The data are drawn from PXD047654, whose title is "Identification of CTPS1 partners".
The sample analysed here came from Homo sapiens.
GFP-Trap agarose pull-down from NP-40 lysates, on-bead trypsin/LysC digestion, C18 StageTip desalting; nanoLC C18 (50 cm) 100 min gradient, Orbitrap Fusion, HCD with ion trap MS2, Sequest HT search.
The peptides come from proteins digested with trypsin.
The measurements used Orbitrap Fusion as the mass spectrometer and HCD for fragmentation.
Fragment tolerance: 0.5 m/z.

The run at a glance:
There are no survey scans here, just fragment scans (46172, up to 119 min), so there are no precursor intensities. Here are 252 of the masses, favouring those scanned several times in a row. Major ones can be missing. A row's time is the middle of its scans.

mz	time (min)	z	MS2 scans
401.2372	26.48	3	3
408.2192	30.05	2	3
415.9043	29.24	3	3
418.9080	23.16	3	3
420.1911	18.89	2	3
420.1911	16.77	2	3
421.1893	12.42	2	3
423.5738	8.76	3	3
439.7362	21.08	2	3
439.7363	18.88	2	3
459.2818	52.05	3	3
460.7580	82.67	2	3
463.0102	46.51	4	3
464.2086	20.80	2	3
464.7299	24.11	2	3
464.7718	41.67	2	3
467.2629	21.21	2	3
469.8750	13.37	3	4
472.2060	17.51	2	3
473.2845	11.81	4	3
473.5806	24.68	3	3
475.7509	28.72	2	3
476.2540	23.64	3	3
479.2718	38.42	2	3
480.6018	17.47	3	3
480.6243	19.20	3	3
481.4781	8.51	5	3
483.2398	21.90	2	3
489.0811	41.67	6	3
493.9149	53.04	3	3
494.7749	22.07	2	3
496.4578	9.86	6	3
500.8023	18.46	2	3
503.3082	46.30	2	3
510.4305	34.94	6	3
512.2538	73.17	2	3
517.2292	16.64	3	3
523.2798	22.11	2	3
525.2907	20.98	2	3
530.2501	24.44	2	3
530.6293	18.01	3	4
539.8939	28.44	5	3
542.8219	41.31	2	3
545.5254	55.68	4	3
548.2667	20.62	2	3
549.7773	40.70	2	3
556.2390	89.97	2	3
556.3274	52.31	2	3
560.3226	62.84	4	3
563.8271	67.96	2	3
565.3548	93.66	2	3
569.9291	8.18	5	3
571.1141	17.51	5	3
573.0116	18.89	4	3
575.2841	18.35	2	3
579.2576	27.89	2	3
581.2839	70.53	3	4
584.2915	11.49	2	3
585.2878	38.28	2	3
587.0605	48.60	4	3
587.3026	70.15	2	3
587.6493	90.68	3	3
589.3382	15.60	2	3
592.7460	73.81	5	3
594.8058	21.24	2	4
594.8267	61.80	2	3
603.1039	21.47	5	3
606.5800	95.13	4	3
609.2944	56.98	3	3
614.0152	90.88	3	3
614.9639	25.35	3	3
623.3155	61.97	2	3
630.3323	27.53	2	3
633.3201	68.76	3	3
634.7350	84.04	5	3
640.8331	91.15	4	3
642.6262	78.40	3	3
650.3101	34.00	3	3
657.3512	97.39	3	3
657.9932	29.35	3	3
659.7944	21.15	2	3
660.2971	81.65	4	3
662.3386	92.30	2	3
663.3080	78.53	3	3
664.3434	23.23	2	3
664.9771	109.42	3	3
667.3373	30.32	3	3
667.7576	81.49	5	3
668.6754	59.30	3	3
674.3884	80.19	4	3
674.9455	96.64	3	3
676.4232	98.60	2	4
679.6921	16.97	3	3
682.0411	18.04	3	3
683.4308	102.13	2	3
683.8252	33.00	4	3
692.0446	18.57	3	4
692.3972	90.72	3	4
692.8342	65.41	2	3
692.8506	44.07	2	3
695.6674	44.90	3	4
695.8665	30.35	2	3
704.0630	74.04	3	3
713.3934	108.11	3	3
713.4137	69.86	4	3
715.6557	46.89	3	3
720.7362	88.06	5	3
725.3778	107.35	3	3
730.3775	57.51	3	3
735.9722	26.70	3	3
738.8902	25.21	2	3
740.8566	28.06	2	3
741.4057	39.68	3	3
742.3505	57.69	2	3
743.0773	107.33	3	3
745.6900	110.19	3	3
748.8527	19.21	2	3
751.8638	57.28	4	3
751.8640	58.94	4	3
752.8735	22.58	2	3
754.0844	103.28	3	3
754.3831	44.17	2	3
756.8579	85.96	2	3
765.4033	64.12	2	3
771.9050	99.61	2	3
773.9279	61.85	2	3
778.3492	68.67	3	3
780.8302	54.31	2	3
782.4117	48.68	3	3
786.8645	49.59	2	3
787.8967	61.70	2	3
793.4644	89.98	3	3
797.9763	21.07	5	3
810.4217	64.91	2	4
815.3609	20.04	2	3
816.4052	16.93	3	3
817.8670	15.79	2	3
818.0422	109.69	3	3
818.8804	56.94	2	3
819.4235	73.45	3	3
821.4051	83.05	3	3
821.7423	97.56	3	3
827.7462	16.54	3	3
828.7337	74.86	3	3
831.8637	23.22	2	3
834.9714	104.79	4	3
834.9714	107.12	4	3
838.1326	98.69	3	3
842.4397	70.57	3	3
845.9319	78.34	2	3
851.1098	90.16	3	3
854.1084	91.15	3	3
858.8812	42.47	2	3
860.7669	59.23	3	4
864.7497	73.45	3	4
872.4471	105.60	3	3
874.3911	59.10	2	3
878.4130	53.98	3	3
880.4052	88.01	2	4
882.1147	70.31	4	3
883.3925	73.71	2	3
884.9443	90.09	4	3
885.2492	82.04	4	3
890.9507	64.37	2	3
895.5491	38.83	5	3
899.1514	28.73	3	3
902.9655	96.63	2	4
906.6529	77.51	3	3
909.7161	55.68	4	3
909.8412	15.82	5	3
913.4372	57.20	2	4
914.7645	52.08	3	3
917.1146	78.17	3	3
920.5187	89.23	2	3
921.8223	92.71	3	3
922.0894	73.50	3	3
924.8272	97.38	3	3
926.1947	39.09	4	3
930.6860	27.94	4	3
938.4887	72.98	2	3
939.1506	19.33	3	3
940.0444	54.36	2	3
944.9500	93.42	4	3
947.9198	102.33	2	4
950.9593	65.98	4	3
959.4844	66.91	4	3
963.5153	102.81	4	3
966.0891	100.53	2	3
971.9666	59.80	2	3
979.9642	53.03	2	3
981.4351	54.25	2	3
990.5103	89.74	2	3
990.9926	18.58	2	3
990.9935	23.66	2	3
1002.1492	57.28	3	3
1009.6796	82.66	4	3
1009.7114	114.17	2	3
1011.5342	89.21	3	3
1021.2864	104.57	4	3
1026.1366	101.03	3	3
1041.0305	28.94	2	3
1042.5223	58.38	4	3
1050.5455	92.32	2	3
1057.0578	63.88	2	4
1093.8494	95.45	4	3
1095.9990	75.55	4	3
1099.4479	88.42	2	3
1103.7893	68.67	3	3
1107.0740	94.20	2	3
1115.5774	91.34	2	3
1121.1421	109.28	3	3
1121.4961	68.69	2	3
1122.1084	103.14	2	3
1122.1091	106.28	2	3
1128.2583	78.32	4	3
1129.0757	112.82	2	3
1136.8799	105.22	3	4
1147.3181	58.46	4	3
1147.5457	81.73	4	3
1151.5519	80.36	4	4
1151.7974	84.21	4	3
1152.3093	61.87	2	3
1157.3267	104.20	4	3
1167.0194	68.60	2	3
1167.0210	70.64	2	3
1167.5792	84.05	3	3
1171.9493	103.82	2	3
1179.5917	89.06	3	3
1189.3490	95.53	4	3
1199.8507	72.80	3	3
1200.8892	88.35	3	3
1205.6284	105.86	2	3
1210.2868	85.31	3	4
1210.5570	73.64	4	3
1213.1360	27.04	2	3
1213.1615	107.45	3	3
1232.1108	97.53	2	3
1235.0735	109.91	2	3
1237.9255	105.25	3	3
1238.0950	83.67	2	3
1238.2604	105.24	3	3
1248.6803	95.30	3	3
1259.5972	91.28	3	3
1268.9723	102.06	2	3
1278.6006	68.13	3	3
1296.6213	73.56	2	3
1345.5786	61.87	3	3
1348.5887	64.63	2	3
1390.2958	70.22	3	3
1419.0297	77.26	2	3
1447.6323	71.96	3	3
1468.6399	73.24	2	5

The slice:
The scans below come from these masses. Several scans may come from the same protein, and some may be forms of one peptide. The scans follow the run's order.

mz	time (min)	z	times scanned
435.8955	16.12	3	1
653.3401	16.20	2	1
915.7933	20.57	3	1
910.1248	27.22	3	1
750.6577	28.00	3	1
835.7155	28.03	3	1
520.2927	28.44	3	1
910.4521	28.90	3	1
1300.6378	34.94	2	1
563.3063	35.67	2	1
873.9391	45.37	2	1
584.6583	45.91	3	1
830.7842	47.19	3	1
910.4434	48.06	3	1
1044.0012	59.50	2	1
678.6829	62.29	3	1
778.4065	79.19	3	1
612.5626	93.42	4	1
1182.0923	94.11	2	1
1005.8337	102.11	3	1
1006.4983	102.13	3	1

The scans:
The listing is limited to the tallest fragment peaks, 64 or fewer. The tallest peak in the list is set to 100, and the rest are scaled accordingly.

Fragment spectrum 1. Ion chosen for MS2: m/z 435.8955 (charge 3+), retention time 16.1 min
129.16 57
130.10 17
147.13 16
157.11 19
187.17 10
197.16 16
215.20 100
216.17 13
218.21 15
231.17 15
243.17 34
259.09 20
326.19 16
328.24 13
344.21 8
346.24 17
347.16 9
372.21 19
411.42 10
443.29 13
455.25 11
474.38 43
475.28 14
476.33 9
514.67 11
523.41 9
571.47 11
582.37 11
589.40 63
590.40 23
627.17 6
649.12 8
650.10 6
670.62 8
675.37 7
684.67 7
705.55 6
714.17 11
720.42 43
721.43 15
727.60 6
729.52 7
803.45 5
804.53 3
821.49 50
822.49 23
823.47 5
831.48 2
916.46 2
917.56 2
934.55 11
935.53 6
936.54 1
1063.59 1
Identified fragments:
129.16 y1-H2O
147.13 y1
197.16 y6(3+)
215.20 a2
218.21 y2
243.17 b2
328.24 y3-H2O
344.21 a3
346.24 y3
372.21 b3
411.42 y8(2+)
474.38 y5
475.28 y5 iso1
523.41 y10-H2O(2+)
571.47 b11-H2O(2+)
589.40 y6
590.40 y6 iso1
720.42 y7
721.43 y7 iso1
803.45 y8-H2O
804.53 y8-H2O iso1
821.49 y8
822.49 y8 iso1
934.55 y9
935.53 y9 iso1
1063.59 y10
Call: LEELTMDGAKAK
Confidence: 99%

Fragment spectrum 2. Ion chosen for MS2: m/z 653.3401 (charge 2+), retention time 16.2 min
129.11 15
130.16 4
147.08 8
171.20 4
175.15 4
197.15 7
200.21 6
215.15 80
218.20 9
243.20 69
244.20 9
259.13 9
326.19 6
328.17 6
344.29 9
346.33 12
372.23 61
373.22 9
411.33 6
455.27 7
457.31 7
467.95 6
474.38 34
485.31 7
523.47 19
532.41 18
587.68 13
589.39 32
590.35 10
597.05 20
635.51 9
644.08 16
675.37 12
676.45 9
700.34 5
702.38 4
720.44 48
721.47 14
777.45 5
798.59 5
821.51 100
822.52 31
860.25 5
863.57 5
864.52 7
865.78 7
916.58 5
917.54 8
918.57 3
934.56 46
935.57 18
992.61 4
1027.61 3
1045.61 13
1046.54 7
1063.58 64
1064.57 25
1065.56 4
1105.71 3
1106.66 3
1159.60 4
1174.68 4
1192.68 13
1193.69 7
The same neutral mass as scan 1, at another charge and at about the same time. The peaks in common include scan 1's y3, y5, y6, y7, y8, y8(2+), y9 and y10.
Identified fragments:
129.11 y1-H2O
147.08 y1
200.21 y2-H2O
215.15 a2
218.20 y2
243.20 b2
344.29 a3
346.33 y3
372.23 b3
373.22 b3 iso1
411.33 y8(2+)
467.95 y9(2+)
474.38 y5
485.31 b4
523.47 y10-H2O(2+)
532.41 y10(2+)
589.39 y6
590.35 y6 iso1
597.05 y11(2+)
700.34 b6-NH3
702.38 y7-H2O
720.44 y7
721.47 y7 iso1
821.51 y8
822.52 y8 iso1
916.58 y9-H2O
917.54 y9-NH3
918.57 y9-NH3 iso1
934.56 y9
935.57 y9 iso1
1045.61 y10-H2O
1063.58 y10
1064.57 y10 iso1
1159.60 b11
1174.68 y11-H2O
1192.68 y11
1193.69 y11 iso1
Call: LEELTMDGAKAK
Confidence: 99%

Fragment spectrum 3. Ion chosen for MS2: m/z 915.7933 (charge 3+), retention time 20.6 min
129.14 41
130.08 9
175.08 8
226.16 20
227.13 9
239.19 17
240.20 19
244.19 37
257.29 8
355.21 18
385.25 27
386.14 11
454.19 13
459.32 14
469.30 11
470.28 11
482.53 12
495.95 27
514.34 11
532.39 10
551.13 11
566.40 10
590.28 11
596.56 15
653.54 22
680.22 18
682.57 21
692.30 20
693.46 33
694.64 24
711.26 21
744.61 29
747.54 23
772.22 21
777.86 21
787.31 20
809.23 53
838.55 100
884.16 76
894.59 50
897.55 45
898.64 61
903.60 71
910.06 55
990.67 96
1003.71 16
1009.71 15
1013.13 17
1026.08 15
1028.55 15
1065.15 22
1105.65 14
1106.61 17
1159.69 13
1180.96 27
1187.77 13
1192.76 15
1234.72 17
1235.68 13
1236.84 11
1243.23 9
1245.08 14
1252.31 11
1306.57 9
Identified fragments:
129.14 y1-H2O or b2(2+)
239.19 b2-H2O
240.20 b2-NH3
244.19 y2
257.29 b2
385.25 b3
459.32 y4
495.95 y9(2+)
532.39 b9(2+)
682.57 b12(2+) or y12-H2O(2+)
693.46 y6
838.55 b7
990.67 y9
1003.71 y18(2+)
1105.65 y10
1180.96 y21(2+)
1192.76 b10
1234.72 y11
1235.68 y11 iso1
1245.08 y22(2+)
Call: KQKPQEVPQENGM[+15.9949]EDPSISFSKPK via the M+1 peak
Confidence: 98%

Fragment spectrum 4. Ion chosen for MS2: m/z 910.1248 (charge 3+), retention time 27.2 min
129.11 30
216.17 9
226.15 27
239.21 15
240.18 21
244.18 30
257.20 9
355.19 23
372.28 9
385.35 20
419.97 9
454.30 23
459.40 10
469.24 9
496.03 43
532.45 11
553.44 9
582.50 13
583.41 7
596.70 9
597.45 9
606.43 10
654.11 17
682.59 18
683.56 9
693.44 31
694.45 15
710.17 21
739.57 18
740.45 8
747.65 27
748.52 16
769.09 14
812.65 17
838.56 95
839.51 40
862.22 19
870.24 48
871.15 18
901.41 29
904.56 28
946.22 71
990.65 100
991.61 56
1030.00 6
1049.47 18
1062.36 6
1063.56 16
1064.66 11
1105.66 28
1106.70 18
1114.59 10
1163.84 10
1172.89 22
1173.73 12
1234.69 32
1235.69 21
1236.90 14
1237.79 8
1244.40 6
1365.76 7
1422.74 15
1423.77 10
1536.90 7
Identified fragments:
129.11 y1-H2O or b2(2+)
226.15 y2-H2O
239.21 b2-H2O
240.18 b2-NH3
244.18 y2
257.20 b2
372.28 y3
385.35 b3
419.97 b7(2+)
459.40 y4
496.03 y9(2+)
532.45 b9(2+)
553.44 y10(2+)
606.43 y5
654.11 b11(2+)
682.59 b12(2+)
693.44 y6
694.45 y6 iso1
769.09 y14(2+)
812.65 b14(2+)
838.56 b7
839.51 b7 iso1
870.24 b15(2+)
904.56 precursor-H2O(3+)
946.22 y17(2+)
990.65 y9
991.61 y9 iso1
1062.36 b19(2+)
1063.56 b9
1064.66 b9 iso1
1105.66 y10
1106.70 y10 iso1
1163.84 y21-H2O(2+)
1172.89 y21(2+)
1234.69 y11
1235.69 y11 iso1
1365.76 y12
1422.74 y13
1423.77 y13 iso1
1536.90 y14
Call: KQKPQEVPQENGMEDPSISFSKPK
Confidence: 99%

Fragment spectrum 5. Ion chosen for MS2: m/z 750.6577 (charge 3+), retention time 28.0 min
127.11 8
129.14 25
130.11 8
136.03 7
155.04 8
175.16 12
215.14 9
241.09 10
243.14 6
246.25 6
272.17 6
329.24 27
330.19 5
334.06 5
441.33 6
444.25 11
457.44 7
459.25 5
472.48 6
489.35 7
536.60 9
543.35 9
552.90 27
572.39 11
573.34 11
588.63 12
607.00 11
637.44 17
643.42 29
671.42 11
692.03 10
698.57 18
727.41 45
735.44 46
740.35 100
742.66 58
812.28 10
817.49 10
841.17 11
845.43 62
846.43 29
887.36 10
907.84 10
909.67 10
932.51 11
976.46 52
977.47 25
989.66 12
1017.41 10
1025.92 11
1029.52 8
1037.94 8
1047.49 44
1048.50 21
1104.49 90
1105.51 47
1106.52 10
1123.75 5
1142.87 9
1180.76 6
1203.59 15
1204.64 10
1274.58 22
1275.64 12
Identified fragments:
175.16 y1 or b2
272.17 y2
329.24 y3
444.25 y4
552.90 b10(2+)
572.39 y5
643.42 y6
740.35 y7-H2O
817.49 b7
845.43 y8
846.43 y8 iso1
932.51 b8
976.46 y9
977.47 y9 iso1
1047.49 y10
1048.50 y10 iso1
1104.49 b10
1105.51 b10 iso1
1203.59 b11
1204.64 b11 iso1
1274.58 b12
1275.64 b12 iso1
Call: SSRLEEDDGDVAMSDAQDGPR
Confidence: 99%

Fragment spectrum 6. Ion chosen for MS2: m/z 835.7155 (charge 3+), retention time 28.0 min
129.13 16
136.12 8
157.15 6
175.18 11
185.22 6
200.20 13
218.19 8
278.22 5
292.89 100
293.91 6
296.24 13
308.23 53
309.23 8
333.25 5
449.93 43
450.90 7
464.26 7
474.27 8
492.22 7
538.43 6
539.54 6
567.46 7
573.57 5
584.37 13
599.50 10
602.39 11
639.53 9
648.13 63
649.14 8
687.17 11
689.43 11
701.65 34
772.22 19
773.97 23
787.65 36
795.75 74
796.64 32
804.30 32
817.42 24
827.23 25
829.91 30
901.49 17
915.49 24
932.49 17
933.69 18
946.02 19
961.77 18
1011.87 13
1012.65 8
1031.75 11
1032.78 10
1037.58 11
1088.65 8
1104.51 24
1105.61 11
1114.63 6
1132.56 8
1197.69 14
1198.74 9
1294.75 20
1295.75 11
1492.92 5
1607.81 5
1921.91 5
Against scan 5, this peptide measures about 255.17 Da heavier. The peaks in common include scan 5's b7, b8 and b10. Shifted by that mass: scan 5's y3 to 584.37 (y5 here), y5 to 827.23 (y7 here).
Identified fragments:
175.18 y1 or b2
292.89 y5(2+)
449.93 y8(2+)
567.46 y5-NH3
573.57 b5
584.37 y5
602.39 b11(2+)
701.65 y13(2+)
787.65 y15(2+)
795.75 b15-H2O(2+) or b15-NH3(2+)
804.30 b15(2+)
817.42 b7
827.23 y7
829.91 precursor-H2O(3+)
915.49 b8-NH3
932.49 b8
961.77 b18(2+)
1031.75 y19(2+)
1104.51 b10
1105.61 b10 iso1
1607.81 b15
1921.91 b18
Call: SSRLEEDDGDVAMSDAQDGPRVR
Confidence: 99%

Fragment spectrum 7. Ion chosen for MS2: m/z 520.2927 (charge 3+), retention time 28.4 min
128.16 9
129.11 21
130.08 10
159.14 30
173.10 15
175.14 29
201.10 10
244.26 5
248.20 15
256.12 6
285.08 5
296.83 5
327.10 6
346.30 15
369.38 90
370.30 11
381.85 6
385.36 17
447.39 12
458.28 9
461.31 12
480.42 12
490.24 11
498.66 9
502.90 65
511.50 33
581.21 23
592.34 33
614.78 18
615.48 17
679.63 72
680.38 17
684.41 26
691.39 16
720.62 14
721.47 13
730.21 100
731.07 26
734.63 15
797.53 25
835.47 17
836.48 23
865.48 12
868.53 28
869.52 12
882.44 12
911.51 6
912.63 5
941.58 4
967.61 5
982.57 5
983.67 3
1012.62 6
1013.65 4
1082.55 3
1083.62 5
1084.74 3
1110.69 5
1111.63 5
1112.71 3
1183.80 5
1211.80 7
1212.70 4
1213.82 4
Identified fragments:
129.11 y1-H2O
201.10 y2-NH3
296.83 y5(2+)
346.30 y3
381.85 y7(2+)
461.31 y4
480.42 b4-H2O
592.34 y5
684.41 b6
691.39 y6
797.53 b7
868.53 b8
869.52 b8 iso1
967.61 b9
Call: LIRDEGLAVMDKAK
Confidence: 99%

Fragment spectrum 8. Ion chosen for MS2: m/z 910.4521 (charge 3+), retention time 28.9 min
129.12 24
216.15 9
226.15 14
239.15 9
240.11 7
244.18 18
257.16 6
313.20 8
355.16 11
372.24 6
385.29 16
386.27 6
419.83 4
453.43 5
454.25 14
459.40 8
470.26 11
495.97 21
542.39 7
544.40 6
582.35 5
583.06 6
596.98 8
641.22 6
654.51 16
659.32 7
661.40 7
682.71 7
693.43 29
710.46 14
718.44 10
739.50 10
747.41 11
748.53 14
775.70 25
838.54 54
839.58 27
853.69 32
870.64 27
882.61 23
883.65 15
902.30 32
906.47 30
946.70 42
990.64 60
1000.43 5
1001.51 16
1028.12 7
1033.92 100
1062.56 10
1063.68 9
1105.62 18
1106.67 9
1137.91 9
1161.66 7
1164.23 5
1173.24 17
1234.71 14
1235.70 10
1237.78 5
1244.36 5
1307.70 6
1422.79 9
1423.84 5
Relative to scan 4, this peptide measures about 0.98 Da heavier. The peaks in common include that scan's y6, y9, y9(2+), y10, y11, y13, y17(2+) and y21(2+).
Identified fragments:
129.12 y1-H2O or b2(2+)
226.15 y2-H2O
239.15 b2-H2O
244.18 y2
257.16 b2
372.24 y3
385.29 b3
386.27 b3 iso1
419.83 b7(2+)
459.40 y4
495.97 y9(2+)
582.35 a5
596.98 b10(2+)
654.51 b11(2+)
693.43 y6
739.50 b6 or b13-H2O(2+)
748.53 b13(2+)
838.54 b7
839.58 b7 iso1
870.64 b15(2+)
946.70 y17(2+)
990.64 y9
1062.56 b19(2+)
1105.62 y10
1106.67 y10 iso1
1164.23 y21-H2O(2+)
1173.24 y21(2+)
1234.71 y11
1235.70 y11 iso1
1307.70 b11
1422.79 y13
1423.84 y13 iso1
Call: KQKPQEVPQEN[+0.9840]GMEDPSISFSKPK
Confidence: 95%

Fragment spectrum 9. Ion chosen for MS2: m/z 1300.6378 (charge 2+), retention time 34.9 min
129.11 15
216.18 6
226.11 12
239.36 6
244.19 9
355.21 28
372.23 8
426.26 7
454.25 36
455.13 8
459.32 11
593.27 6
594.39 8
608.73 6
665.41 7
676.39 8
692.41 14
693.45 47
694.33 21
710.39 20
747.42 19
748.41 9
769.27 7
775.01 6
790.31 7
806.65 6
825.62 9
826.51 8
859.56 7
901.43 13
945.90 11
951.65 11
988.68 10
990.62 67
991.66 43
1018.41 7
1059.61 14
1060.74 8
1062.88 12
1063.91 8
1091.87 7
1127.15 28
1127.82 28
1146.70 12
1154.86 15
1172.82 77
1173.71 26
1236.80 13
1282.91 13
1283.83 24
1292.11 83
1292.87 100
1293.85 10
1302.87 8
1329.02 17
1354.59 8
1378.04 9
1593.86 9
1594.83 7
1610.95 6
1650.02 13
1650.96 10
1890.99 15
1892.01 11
Compared with scan 4, this peptide measures about 128.09 Da lighter. Shared peaks include that scan's y2, y3, y4, y6, y9, y14(2+) and y21(2+). Moved by the same mass: scan 4's b7 to 710.39 (b6 here).
Identified fragments:
129.11 y1-H2O
226.11 y2-H2O
239.36 b2-H2O
244.19 y2
355.21 y3-NH3
372.23 y3
454.25 a4
459.32 y4
593.27 b5-H2O
594.39 b5-NH3
608.73 y11-H2O(2+)
676.39 y6-NH3
692.41 b6-H2O
693.45 y6
694.33 y6 iso1
710.39 b6
769.27 y14(2+)
790.31 b7-NH3
806.65 y7
990.62 y9
991.66 y9 iso1
1172.82 y21(2+)
1236.80 y22(2+)
1292.11 precursor-H2O(2+)
1593.86 b14-NH3
1594.83 b14-NH3 iso1
1610.95 b14
1890.99 y17
1892.01 y17 iso1
Call: QKPQEVPQENGMEDPSISFSKPK
Confidence: 99%

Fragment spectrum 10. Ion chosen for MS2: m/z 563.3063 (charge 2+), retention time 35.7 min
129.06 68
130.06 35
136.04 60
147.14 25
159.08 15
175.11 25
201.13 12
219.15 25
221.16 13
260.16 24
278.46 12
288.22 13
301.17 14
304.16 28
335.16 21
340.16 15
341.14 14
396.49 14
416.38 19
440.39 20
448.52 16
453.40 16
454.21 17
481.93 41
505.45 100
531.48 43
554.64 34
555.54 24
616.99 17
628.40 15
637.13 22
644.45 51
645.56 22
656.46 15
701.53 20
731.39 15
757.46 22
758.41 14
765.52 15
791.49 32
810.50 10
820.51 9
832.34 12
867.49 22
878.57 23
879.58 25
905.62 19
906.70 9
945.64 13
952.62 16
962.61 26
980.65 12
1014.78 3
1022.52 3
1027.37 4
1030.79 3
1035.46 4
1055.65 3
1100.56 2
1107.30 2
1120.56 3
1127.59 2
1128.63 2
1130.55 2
Identified fragments:
175.11 y1
221.16 b2
288.22 y2
335.16 b3
396.49 y6(2+)
416.38 y3
453.40 y7(2+)
454.21 a4
481.93 y8(2+)
531.48 y4
554.64 precursor-H2O(2+)
644.45 y5
645.56 y5 iso1
791.49 y6
820.51 b7-H2O
905.62 y7
906.70 y7 iso1
962.61 y8
Call: YGNFIDKLR
Confidence: 99%

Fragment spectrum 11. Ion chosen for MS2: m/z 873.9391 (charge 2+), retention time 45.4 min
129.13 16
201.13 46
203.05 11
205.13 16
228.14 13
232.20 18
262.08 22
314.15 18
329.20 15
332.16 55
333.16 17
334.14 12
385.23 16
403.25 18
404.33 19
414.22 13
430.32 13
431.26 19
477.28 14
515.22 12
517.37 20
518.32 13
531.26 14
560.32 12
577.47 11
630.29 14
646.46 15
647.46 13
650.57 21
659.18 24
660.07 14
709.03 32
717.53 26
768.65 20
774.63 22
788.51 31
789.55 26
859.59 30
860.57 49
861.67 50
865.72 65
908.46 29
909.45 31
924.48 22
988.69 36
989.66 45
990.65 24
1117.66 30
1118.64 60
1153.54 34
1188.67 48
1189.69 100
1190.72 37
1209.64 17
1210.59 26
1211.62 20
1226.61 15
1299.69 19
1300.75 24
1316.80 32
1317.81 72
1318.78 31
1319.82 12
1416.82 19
Identified fragments:
129.13 y1-H2O
201.13 b2
314.15 b3-H2O
332.16 b3
403.25 a4
404.33 y3
414.22 b4-NH3
430.32 y8(2+)
431.26 b4
517.37 y4
531.26 a5
630.29 b6
646.46 y5
659.18 y12(2+)
717.53 y6
788.51 y7
859.59 y8
988.69 y9
1117.66 y10
1188.67 y11
1299.69 y12-NH3
1316.80 y12
Call: EAMVQAEEAAAEITRK
Confidence: 99%

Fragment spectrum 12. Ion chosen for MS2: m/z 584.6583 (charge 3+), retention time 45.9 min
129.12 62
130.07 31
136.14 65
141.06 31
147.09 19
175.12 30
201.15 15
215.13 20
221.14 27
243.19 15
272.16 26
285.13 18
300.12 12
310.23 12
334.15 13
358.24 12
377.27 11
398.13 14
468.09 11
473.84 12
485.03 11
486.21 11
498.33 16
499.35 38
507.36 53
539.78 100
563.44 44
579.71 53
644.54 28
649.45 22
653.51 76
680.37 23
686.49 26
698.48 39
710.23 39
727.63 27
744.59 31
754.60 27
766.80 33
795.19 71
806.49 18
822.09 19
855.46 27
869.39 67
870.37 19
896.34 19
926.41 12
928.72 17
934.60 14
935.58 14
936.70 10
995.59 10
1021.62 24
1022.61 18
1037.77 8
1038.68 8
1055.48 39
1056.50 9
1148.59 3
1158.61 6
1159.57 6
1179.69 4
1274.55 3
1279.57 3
Identified fragments:
129.12 y1-H2O
136.14 imm(Y)
147.09 y1
201.15 y2-NH3
221.14 b2
272.16 y3-NH3
334.15 b3
468.09 y9(2+)
473.84 y13(3+)
498.33 y5-H2O
579.71 y11(2+)
644.54 y12-H2O(2+)
653.51 y12(2+)
686.49 y7
710.23 y13(2+)
766.80 y14(2+)
795.19 y15(2+)
934.60 y9
1021.62 y10
1022.61 y10 iso1
1158.61 y11
1179.69 b10
Call: YGLIFHSTFIGRAAAK
Confidence: 99%

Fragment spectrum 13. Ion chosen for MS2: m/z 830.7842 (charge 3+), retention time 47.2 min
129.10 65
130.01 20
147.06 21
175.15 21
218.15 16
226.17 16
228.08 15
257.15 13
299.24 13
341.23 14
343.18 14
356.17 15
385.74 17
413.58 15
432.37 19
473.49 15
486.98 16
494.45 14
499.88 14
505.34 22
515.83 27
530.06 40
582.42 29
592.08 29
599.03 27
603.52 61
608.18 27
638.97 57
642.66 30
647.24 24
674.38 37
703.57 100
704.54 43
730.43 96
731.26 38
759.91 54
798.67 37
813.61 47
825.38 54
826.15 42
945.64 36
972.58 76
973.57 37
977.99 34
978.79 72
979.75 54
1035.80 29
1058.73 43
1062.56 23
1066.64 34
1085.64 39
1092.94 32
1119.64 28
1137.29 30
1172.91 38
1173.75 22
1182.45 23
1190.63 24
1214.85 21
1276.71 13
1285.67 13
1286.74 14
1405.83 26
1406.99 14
Identified fragments:
129.10 y1-H2O
147.06 y1
218.15 y2
432.37 b3
473.49 b8(2+)
486.98 y9(2+)
505.34 y5
530.06 b9(2+)
599.03 y11-H2O(2+)
603.52 b10(2+)
608.18 y11(2+)
638.97 b11(2+)
703.57 b12(2+)
730.43 y7
731.26 y7 iso1
759.91 b13(2+)
945.64 b8
972.58 y9
973.57 y9 iso1
1085.64 y10
1137.29 b20(2+)
1172.91 b21(2+)
1214.85 y11
1276.71 b11
1285.67 y12
1405.83 b12
1406.99 b12 iso1
Call: KFRPLSSELFAELNKPQESAAK
Confidence: 99%

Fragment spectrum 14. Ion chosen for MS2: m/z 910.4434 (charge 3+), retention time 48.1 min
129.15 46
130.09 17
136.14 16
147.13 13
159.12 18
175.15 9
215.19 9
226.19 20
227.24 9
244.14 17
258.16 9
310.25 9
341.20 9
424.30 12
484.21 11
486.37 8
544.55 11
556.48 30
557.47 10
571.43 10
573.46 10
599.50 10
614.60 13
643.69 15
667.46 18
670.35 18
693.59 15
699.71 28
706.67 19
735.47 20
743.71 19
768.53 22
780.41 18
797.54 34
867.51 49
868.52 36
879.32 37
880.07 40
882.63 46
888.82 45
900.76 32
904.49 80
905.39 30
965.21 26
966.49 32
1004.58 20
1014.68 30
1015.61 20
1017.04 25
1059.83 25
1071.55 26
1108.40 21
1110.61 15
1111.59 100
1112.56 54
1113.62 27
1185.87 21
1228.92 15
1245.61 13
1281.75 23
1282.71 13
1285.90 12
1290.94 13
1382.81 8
Identified fragments:
129.15 y1-H2O
136.14 imm(Y)
147.13 y1
159.12 b2
424.30 y3
486.37 a7
556.48 y10(2+)
667.46 y6
768.53 y7
867.51 b11-H2O
904.49 precursor-H2O(3+)
1014.68 y9
1071.55 b13
1108.40 y22(2+)
1111.59 y10
1112.56 y10 iso1
1245.61 b15
1281.75 y12
1282.71 y12 iso1
1285.90 y27(2+)
1382.81 y13
Call: SAGSGPGKGVSVSSSTTGLPDMTGSVYNK via the M+1 peak
Confidence: 99%

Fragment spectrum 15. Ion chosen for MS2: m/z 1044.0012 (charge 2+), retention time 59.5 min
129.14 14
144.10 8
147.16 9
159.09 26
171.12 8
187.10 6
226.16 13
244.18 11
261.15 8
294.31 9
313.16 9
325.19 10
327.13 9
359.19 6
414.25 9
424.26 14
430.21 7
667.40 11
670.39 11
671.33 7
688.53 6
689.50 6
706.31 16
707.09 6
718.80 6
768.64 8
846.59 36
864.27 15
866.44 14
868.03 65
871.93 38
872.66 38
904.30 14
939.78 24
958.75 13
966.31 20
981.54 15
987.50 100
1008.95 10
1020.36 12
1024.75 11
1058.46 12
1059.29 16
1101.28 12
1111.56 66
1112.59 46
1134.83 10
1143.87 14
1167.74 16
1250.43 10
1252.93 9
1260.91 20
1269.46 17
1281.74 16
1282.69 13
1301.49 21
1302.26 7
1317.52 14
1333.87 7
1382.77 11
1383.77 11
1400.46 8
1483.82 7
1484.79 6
Identified fragments:
129.14 a2 or y1-H2O
147.16 y1
226.16 b3-H2O
244.18 b3
261.15 y2
325.19 b4-H2O
424.26 y3
430.21 b5
667.40 y6
768.64 y7
872.66 y17(2+)
966.31 y19(2+)
1111.56 y10
1112.59 y10 iso1
1281.74 y12
1282.69 y12 iso1
1301.49 b14-H2O
1382.77 y13
1383.77 y13 iso1
1483.82 y14
1484.79 y14 iso1
Call: GVSVSSSTTGLPDMTGSVYNK
Confidence: 99%

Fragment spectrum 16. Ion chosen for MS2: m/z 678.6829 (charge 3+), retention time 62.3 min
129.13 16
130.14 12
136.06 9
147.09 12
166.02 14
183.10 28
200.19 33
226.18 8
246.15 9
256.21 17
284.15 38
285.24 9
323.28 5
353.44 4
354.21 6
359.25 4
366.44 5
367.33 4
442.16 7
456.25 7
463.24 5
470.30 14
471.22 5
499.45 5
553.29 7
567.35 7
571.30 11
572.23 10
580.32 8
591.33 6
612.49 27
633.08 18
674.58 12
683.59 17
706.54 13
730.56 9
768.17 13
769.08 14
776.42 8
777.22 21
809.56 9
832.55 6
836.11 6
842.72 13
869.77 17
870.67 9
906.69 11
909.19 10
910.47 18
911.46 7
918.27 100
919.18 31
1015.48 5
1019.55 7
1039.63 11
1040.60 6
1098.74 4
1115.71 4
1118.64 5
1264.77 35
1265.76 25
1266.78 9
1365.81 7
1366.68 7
Identified fragments:
129.13 y1-H2O
136.06 imm(Y)
147.09 y1
183.10 b2-NH3
200.19 b2
246.15 y2
359.25 y3
470.30 y4-H2O
571.30 y5-H2O
580.32 y14(3+)
612.49 y15(3+)
633.08 y11(2+) or b11-H2O(2+)
674.58 y12-H2O(2+)
683.59 y12(2+)
776.42 y13(2+)
809.56 y7
869.77 y14(2+)
909.19 y15-H2O(2+)
910.47 y8
911.46 y8 iso1
918.27 y15(2+)
1039.63 y9
1040.60 y9 iso1
1264.77 y11
1265.76 y11 iso1
1365.81 y12
1366.68 y12 iso1
Call: AQPWWTPKETGYTELVK
Confidence: 99%

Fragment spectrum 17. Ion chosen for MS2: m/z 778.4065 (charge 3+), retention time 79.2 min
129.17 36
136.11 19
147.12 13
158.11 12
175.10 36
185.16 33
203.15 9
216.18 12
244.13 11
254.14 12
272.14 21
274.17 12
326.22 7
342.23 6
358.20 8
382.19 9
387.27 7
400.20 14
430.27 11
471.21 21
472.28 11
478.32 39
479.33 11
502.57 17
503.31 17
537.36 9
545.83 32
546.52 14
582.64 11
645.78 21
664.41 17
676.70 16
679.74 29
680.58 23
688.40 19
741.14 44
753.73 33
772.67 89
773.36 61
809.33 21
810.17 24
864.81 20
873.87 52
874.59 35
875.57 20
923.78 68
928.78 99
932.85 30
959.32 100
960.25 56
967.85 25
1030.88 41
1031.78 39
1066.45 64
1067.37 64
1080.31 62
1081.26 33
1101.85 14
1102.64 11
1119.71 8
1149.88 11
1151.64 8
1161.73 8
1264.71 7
Identified fragments:
158.11 y1-NH3
175.10 y1
185.16 b2
244.13 a3
254.14 b3-H2O
272.14 b3
274.17 y2
382.19 b4-H2O
400.20 b4
471.21 b5
478.32 y4
479.33 y4 iso1
545.83 y14(3+)
664.41 y6
679.74 b12(2+)
688.40 y12(2+) or y18(3+)
741.14 y20(3+)
753.73 y13(2+)
772.67 precursor-H2O(3+)
928.78 b17(2+)
959.32 b9
960.25 b9 iso1
967.85 y17(2+)
1030.88 b19(2+)
1080.31 b20(2+)
Call: [+42.0106]-AASQAVEEMRSRVVLGEFGVR
Confidence: 99%

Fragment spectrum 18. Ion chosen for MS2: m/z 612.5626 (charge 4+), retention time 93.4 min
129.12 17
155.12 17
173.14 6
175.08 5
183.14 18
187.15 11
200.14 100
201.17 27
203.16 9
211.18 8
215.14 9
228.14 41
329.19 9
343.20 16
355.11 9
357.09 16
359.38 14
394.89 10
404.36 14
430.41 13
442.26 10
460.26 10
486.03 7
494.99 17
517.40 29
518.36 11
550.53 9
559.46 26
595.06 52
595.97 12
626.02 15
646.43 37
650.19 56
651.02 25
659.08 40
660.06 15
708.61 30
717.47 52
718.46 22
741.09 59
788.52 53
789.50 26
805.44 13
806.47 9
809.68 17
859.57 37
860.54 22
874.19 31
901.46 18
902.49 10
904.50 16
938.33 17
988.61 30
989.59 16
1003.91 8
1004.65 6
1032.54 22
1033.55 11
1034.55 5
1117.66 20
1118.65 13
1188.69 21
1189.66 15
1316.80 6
Compared with scan 11, this peptide measures about 700.36 Da heavier. Shared peaks include that scan's y7, y8, y8(2+), y9, y10, y11, y12 and y12(2+). Shifted by that mass: scan 11's b3 to 1032.54 (b9 here).
Identified fragments:
129.12 y1-H2O
200.14 a2
211.18 b2-NH3
228.14 b2
343.20 b3
359.38 y6(2+)
394.89 y7(2+)
404.36 y3
430.41 y8(2+)
442.26 b4
486.03 y9-H2O(2+)
494.99 y9(2+)
517.40 y4
518.36 y4 iso1
559.46 y10(2+)
595.06 y11(2+)
626.02 y17(3+)
646.43 y5
659.08 y12(2+)
708.61 y13(2+)
717.47 y6
718.46 y6 iso1
741.09 y20(3+)
788.52 y7
789.50 y7 iso1
809.68 y15(2+)
859.57 y8
860.54 y8 iso1
874.19 y16(2+)
901.46 b8 or b17(2+)
938.33 y17(2+)
988.61 y9
989.59 y9 iso1
1003.91 y18(2+)
1004.65 a9
1032.54 b9
1033.55 b9 iso1
1117.66 y10
1118.65 y10 iso1
1188.69 y11
1189.66 y11 iso1
1316.80 y12
Call: NLDVMKEAMVQAEEAAAEITRK
Confidence: 99%

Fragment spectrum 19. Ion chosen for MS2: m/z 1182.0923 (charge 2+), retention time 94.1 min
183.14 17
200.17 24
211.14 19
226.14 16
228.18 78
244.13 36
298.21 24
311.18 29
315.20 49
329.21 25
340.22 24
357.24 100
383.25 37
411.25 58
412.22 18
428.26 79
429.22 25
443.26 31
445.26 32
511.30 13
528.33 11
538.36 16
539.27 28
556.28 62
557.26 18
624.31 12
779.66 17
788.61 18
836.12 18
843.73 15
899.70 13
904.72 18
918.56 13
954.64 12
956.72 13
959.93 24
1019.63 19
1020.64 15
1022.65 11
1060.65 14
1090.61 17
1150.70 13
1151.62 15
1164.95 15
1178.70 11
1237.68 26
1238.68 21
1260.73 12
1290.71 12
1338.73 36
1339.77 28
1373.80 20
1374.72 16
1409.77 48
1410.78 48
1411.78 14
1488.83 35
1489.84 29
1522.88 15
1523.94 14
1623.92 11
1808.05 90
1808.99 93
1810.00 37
Identified fragments:
200.17 a2
211.14 b2-NH3
228.18 b2
329.21 a3
340.22 b3-NH3
357.24 b3
411.25 b4-NH3
412.22 b4-NH3 iso1
428.26 b4
429.22 b4 iso1
528.33 a5
538.36 b5-H2O
539.27 b5-NH3
556.28 b5
557.26 b5 iso1
904.72 y17(2+)
954.64 b9
1019.63 y9
1020.64 y9 iso1
1022.65 b19(2+)
1150.70 y10
1237.68 y11
1238.68 y11 iso1
1338.73 y12
1339.77 y12 iso1
1409.77 y13
1410.78 y13 iso1
1522.88 y14
1523.94 y14 iso1
1623.92 y15
1808.05 y17
1808.99 y17 iso1
Call: LNEAQPSTIATSMRDSLIDSLT
Confidence: 99%

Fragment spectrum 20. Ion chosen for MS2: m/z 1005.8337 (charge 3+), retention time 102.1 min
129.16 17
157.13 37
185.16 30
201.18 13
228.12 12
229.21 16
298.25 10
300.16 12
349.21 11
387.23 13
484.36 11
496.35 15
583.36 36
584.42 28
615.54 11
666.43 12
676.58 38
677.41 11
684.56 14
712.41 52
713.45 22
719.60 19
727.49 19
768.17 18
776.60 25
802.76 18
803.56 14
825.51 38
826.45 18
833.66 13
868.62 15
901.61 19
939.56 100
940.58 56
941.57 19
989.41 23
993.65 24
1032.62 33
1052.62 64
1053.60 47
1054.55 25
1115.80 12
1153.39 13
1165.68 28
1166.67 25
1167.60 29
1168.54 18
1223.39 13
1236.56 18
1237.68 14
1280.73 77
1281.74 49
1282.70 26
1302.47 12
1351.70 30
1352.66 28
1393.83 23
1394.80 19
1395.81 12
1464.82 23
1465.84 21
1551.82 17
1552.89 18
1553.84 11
Identified fragments:
157.13 a2 or y1-H2O
185.16 b2
298.25 b3
349.21 y3
484.36 b5
496.35 y4
583.36 y5
676.58 b13(2+)
712.41 y6
713.45 y6 iso1
727.49 b7
776.60 y14(2+) or b15(2+)
825.51 y7
826.45 y7 iso1
868.62 b17(2+) or y24(3+)
901.61 b9
939.56 y8
940.58 y8 iso1
1032.62 b10
1052.62 y9
1053.60 y9 iso1
1165.68 y10
1166.67 y10 iso1
1223.39 y22(2+)
1236.56 b12
1237.68 b12 iso1
1280.73 y11
1281.74 y11 iso1
1302.47 y24(2+)
1351.70 b13
1352.66 b13 iso1
1393.83 y12
1394.80 y12 iso1
1464.82 y13
1465.84 y13 iso1
1551.82 b15 or y14
Call: AILDASRSSMGM[+15.9949]DISAIDLINIESFSSR
Confidence: 65%
Competing matches: AILDASRSSM[+15.9949]GMDISAIDLINIESFSSR (prob. 30%)
Positional isomers that this scan does not fully resolve.

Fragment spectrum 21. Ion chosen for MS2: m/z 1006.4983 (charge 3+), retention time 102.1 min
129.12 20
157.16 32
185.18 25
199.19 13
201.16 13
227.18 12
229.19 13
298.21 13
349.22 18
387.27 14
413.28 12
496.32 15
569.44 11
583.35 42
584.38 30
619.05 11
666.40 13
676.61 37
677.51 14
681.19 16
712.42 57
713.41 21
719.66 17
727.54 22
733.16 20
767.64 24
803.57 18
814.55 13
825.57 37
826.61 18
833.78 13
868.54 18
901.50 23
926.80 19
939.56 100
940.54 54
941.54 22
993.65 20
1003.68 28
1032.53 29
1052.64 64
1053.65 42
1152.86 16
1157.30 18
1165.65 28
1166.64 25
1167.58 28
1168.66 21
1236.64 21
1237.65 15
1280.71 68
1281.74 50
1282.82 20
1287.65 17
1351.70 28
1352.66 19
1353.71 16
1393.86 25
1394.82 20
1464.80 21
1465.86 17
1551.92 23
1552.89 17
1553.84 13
Identified fragments:
157.16 y1-H2O or a2
185.18 b2
298.21 b3
349.22 y3
413.28 b4 or y7(2+)
496.32 y4
583.35 y5
619.05 b12(2+)
676.61 b13(2+)
712.42 y6
713.41 y6 iso1
727.54 b7
733.16 b14(2+) or y13(2+)
767.64 b15-H2O(2+) or y14-H2O(2+)
814.55 b8
825.57 y7
826.61 y7 iso1
868.54 b17(2+) or y24(3+)
901.50 b9
939.56 y8
940.54 y8 iso1
1032.53 b10
1052.64 y9
1053.65 y9 iso1
1152.86 b22(2+)
1165.65 y10
1166.64 y10 iso1
1236.64 b12
1237.65 b12 iso1
1280.71 y11
1281.74 y11 iso1
1351.70 b13
1352.66 b13 iso1
1393.86 y12
1394.82 y12 iso1
1464.80 b14 or y13
1551.92 y14
1552.89 y14 iso1
Call: AILDASRSSMGM[+15.9949]DISAIDLINIESFSSR via the M+2 peak
Confidence: 70%
Competing matches: AILDASRSSM[+15.9949]GMDISAIDLINIESFSSR via the M+2 peak (prob. 25%)
Positional isomers that this scan does not fully resolve.

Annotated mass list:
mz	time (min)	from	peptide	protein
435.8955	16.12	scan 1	LEELTMDGAKAK	NOP56
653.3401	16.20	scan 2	LEELTMDGAKAK	NOP56
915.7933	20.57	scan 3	KQKPQEVPQENGM[+15.9949]EDPSISFSKPK via the M+1 peak	NOP56
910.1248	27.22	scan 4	KQKPQEVPQENGMEDPSISFSKPK	NOP56
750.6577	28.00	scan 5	SSRLEEDDGDVAMSDAQDGPR	NXF1
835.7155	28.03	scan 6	SSRLEEDDGDVAMSDAQDGPRVR	NXF1
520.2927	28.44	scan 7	LIRDEGLAVMDKAK	ASPH
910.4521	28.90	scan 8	KQKPQEVPQEN[+0.9840]GMEDPSISFSKPK	NOP56
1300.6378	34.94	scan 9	QKPQEVPQENGMEDPSISFSKPK	NOP56
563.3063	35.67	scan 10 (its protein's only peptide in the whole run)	YGNFIDKLR	GTPBP10 (rests on one peptide)
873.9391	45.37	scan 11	EAMVQAEEAAAEITRK	NOP56
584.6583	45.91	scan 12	YGLIFHSTFIGRAAAK	NOP56
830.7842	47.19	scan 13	KFRPLSSELFAELNKPQESAAK	ORC1
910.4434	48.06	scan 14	SAGSGPGKGVSVSSSTTGLPDMTGSVYNK via the M+1 peak	UBAP2
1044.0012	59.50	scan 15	GVSVSSSTTGLPDMTGSVYNK	UBAP2
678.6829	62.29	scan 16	AQPWWTPKETGYTELVK	ASPH
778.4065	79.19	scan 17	[+42.0106]-AASQAVEEMRSRVVLGEFGVR	POLR1C
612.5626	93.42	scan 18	NLDVMKEAMVQAEEAAAEITRK	NOP56
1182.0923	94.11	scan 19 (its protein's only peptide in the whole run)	LNEAQPSTIATSMRDSLIDSLT	EIF6 (rests on one peptide)
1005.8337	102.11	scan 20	AILDASRSSMGM[+15.9949]DISAIDLINIESFSSR (site uncertain)	NOP56
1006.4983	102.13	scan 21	AILDASRSSMGM[+15.9949]DISAIDLINIESFSSR via the M+2 peak (site uncertain)	NOP56

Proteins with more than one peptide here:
- Scans 1, 2, 3, 4, 8, 9, 11, 12, 18, 20 and 21: 7 peptides of Nucleolar protein 56 (NOP56, O00567). These scans cover residues 231-270, 348-363, 417-438 and 484-507 of its 594 residues.
- Scans 5 and 6: 2 peptides of Nuclear RNA export factor 1 (NXF1, Q9UBU9). These scans cover residues 49-71 of its 619 residues.
- Scans 7 and 16: 2 peptides of Aspartyl/asparaginyl beta-hydroxylase (ASPH, Q12797). These scans cover residues 572-588 and 596-609 of its 758 residues.
- Scans 14 and 15: 2 peptides of Ubiquitin-associated protein 2 (UBAP2, Q5T6F2). These scans cover residues 994-1022 of its 1119 residues.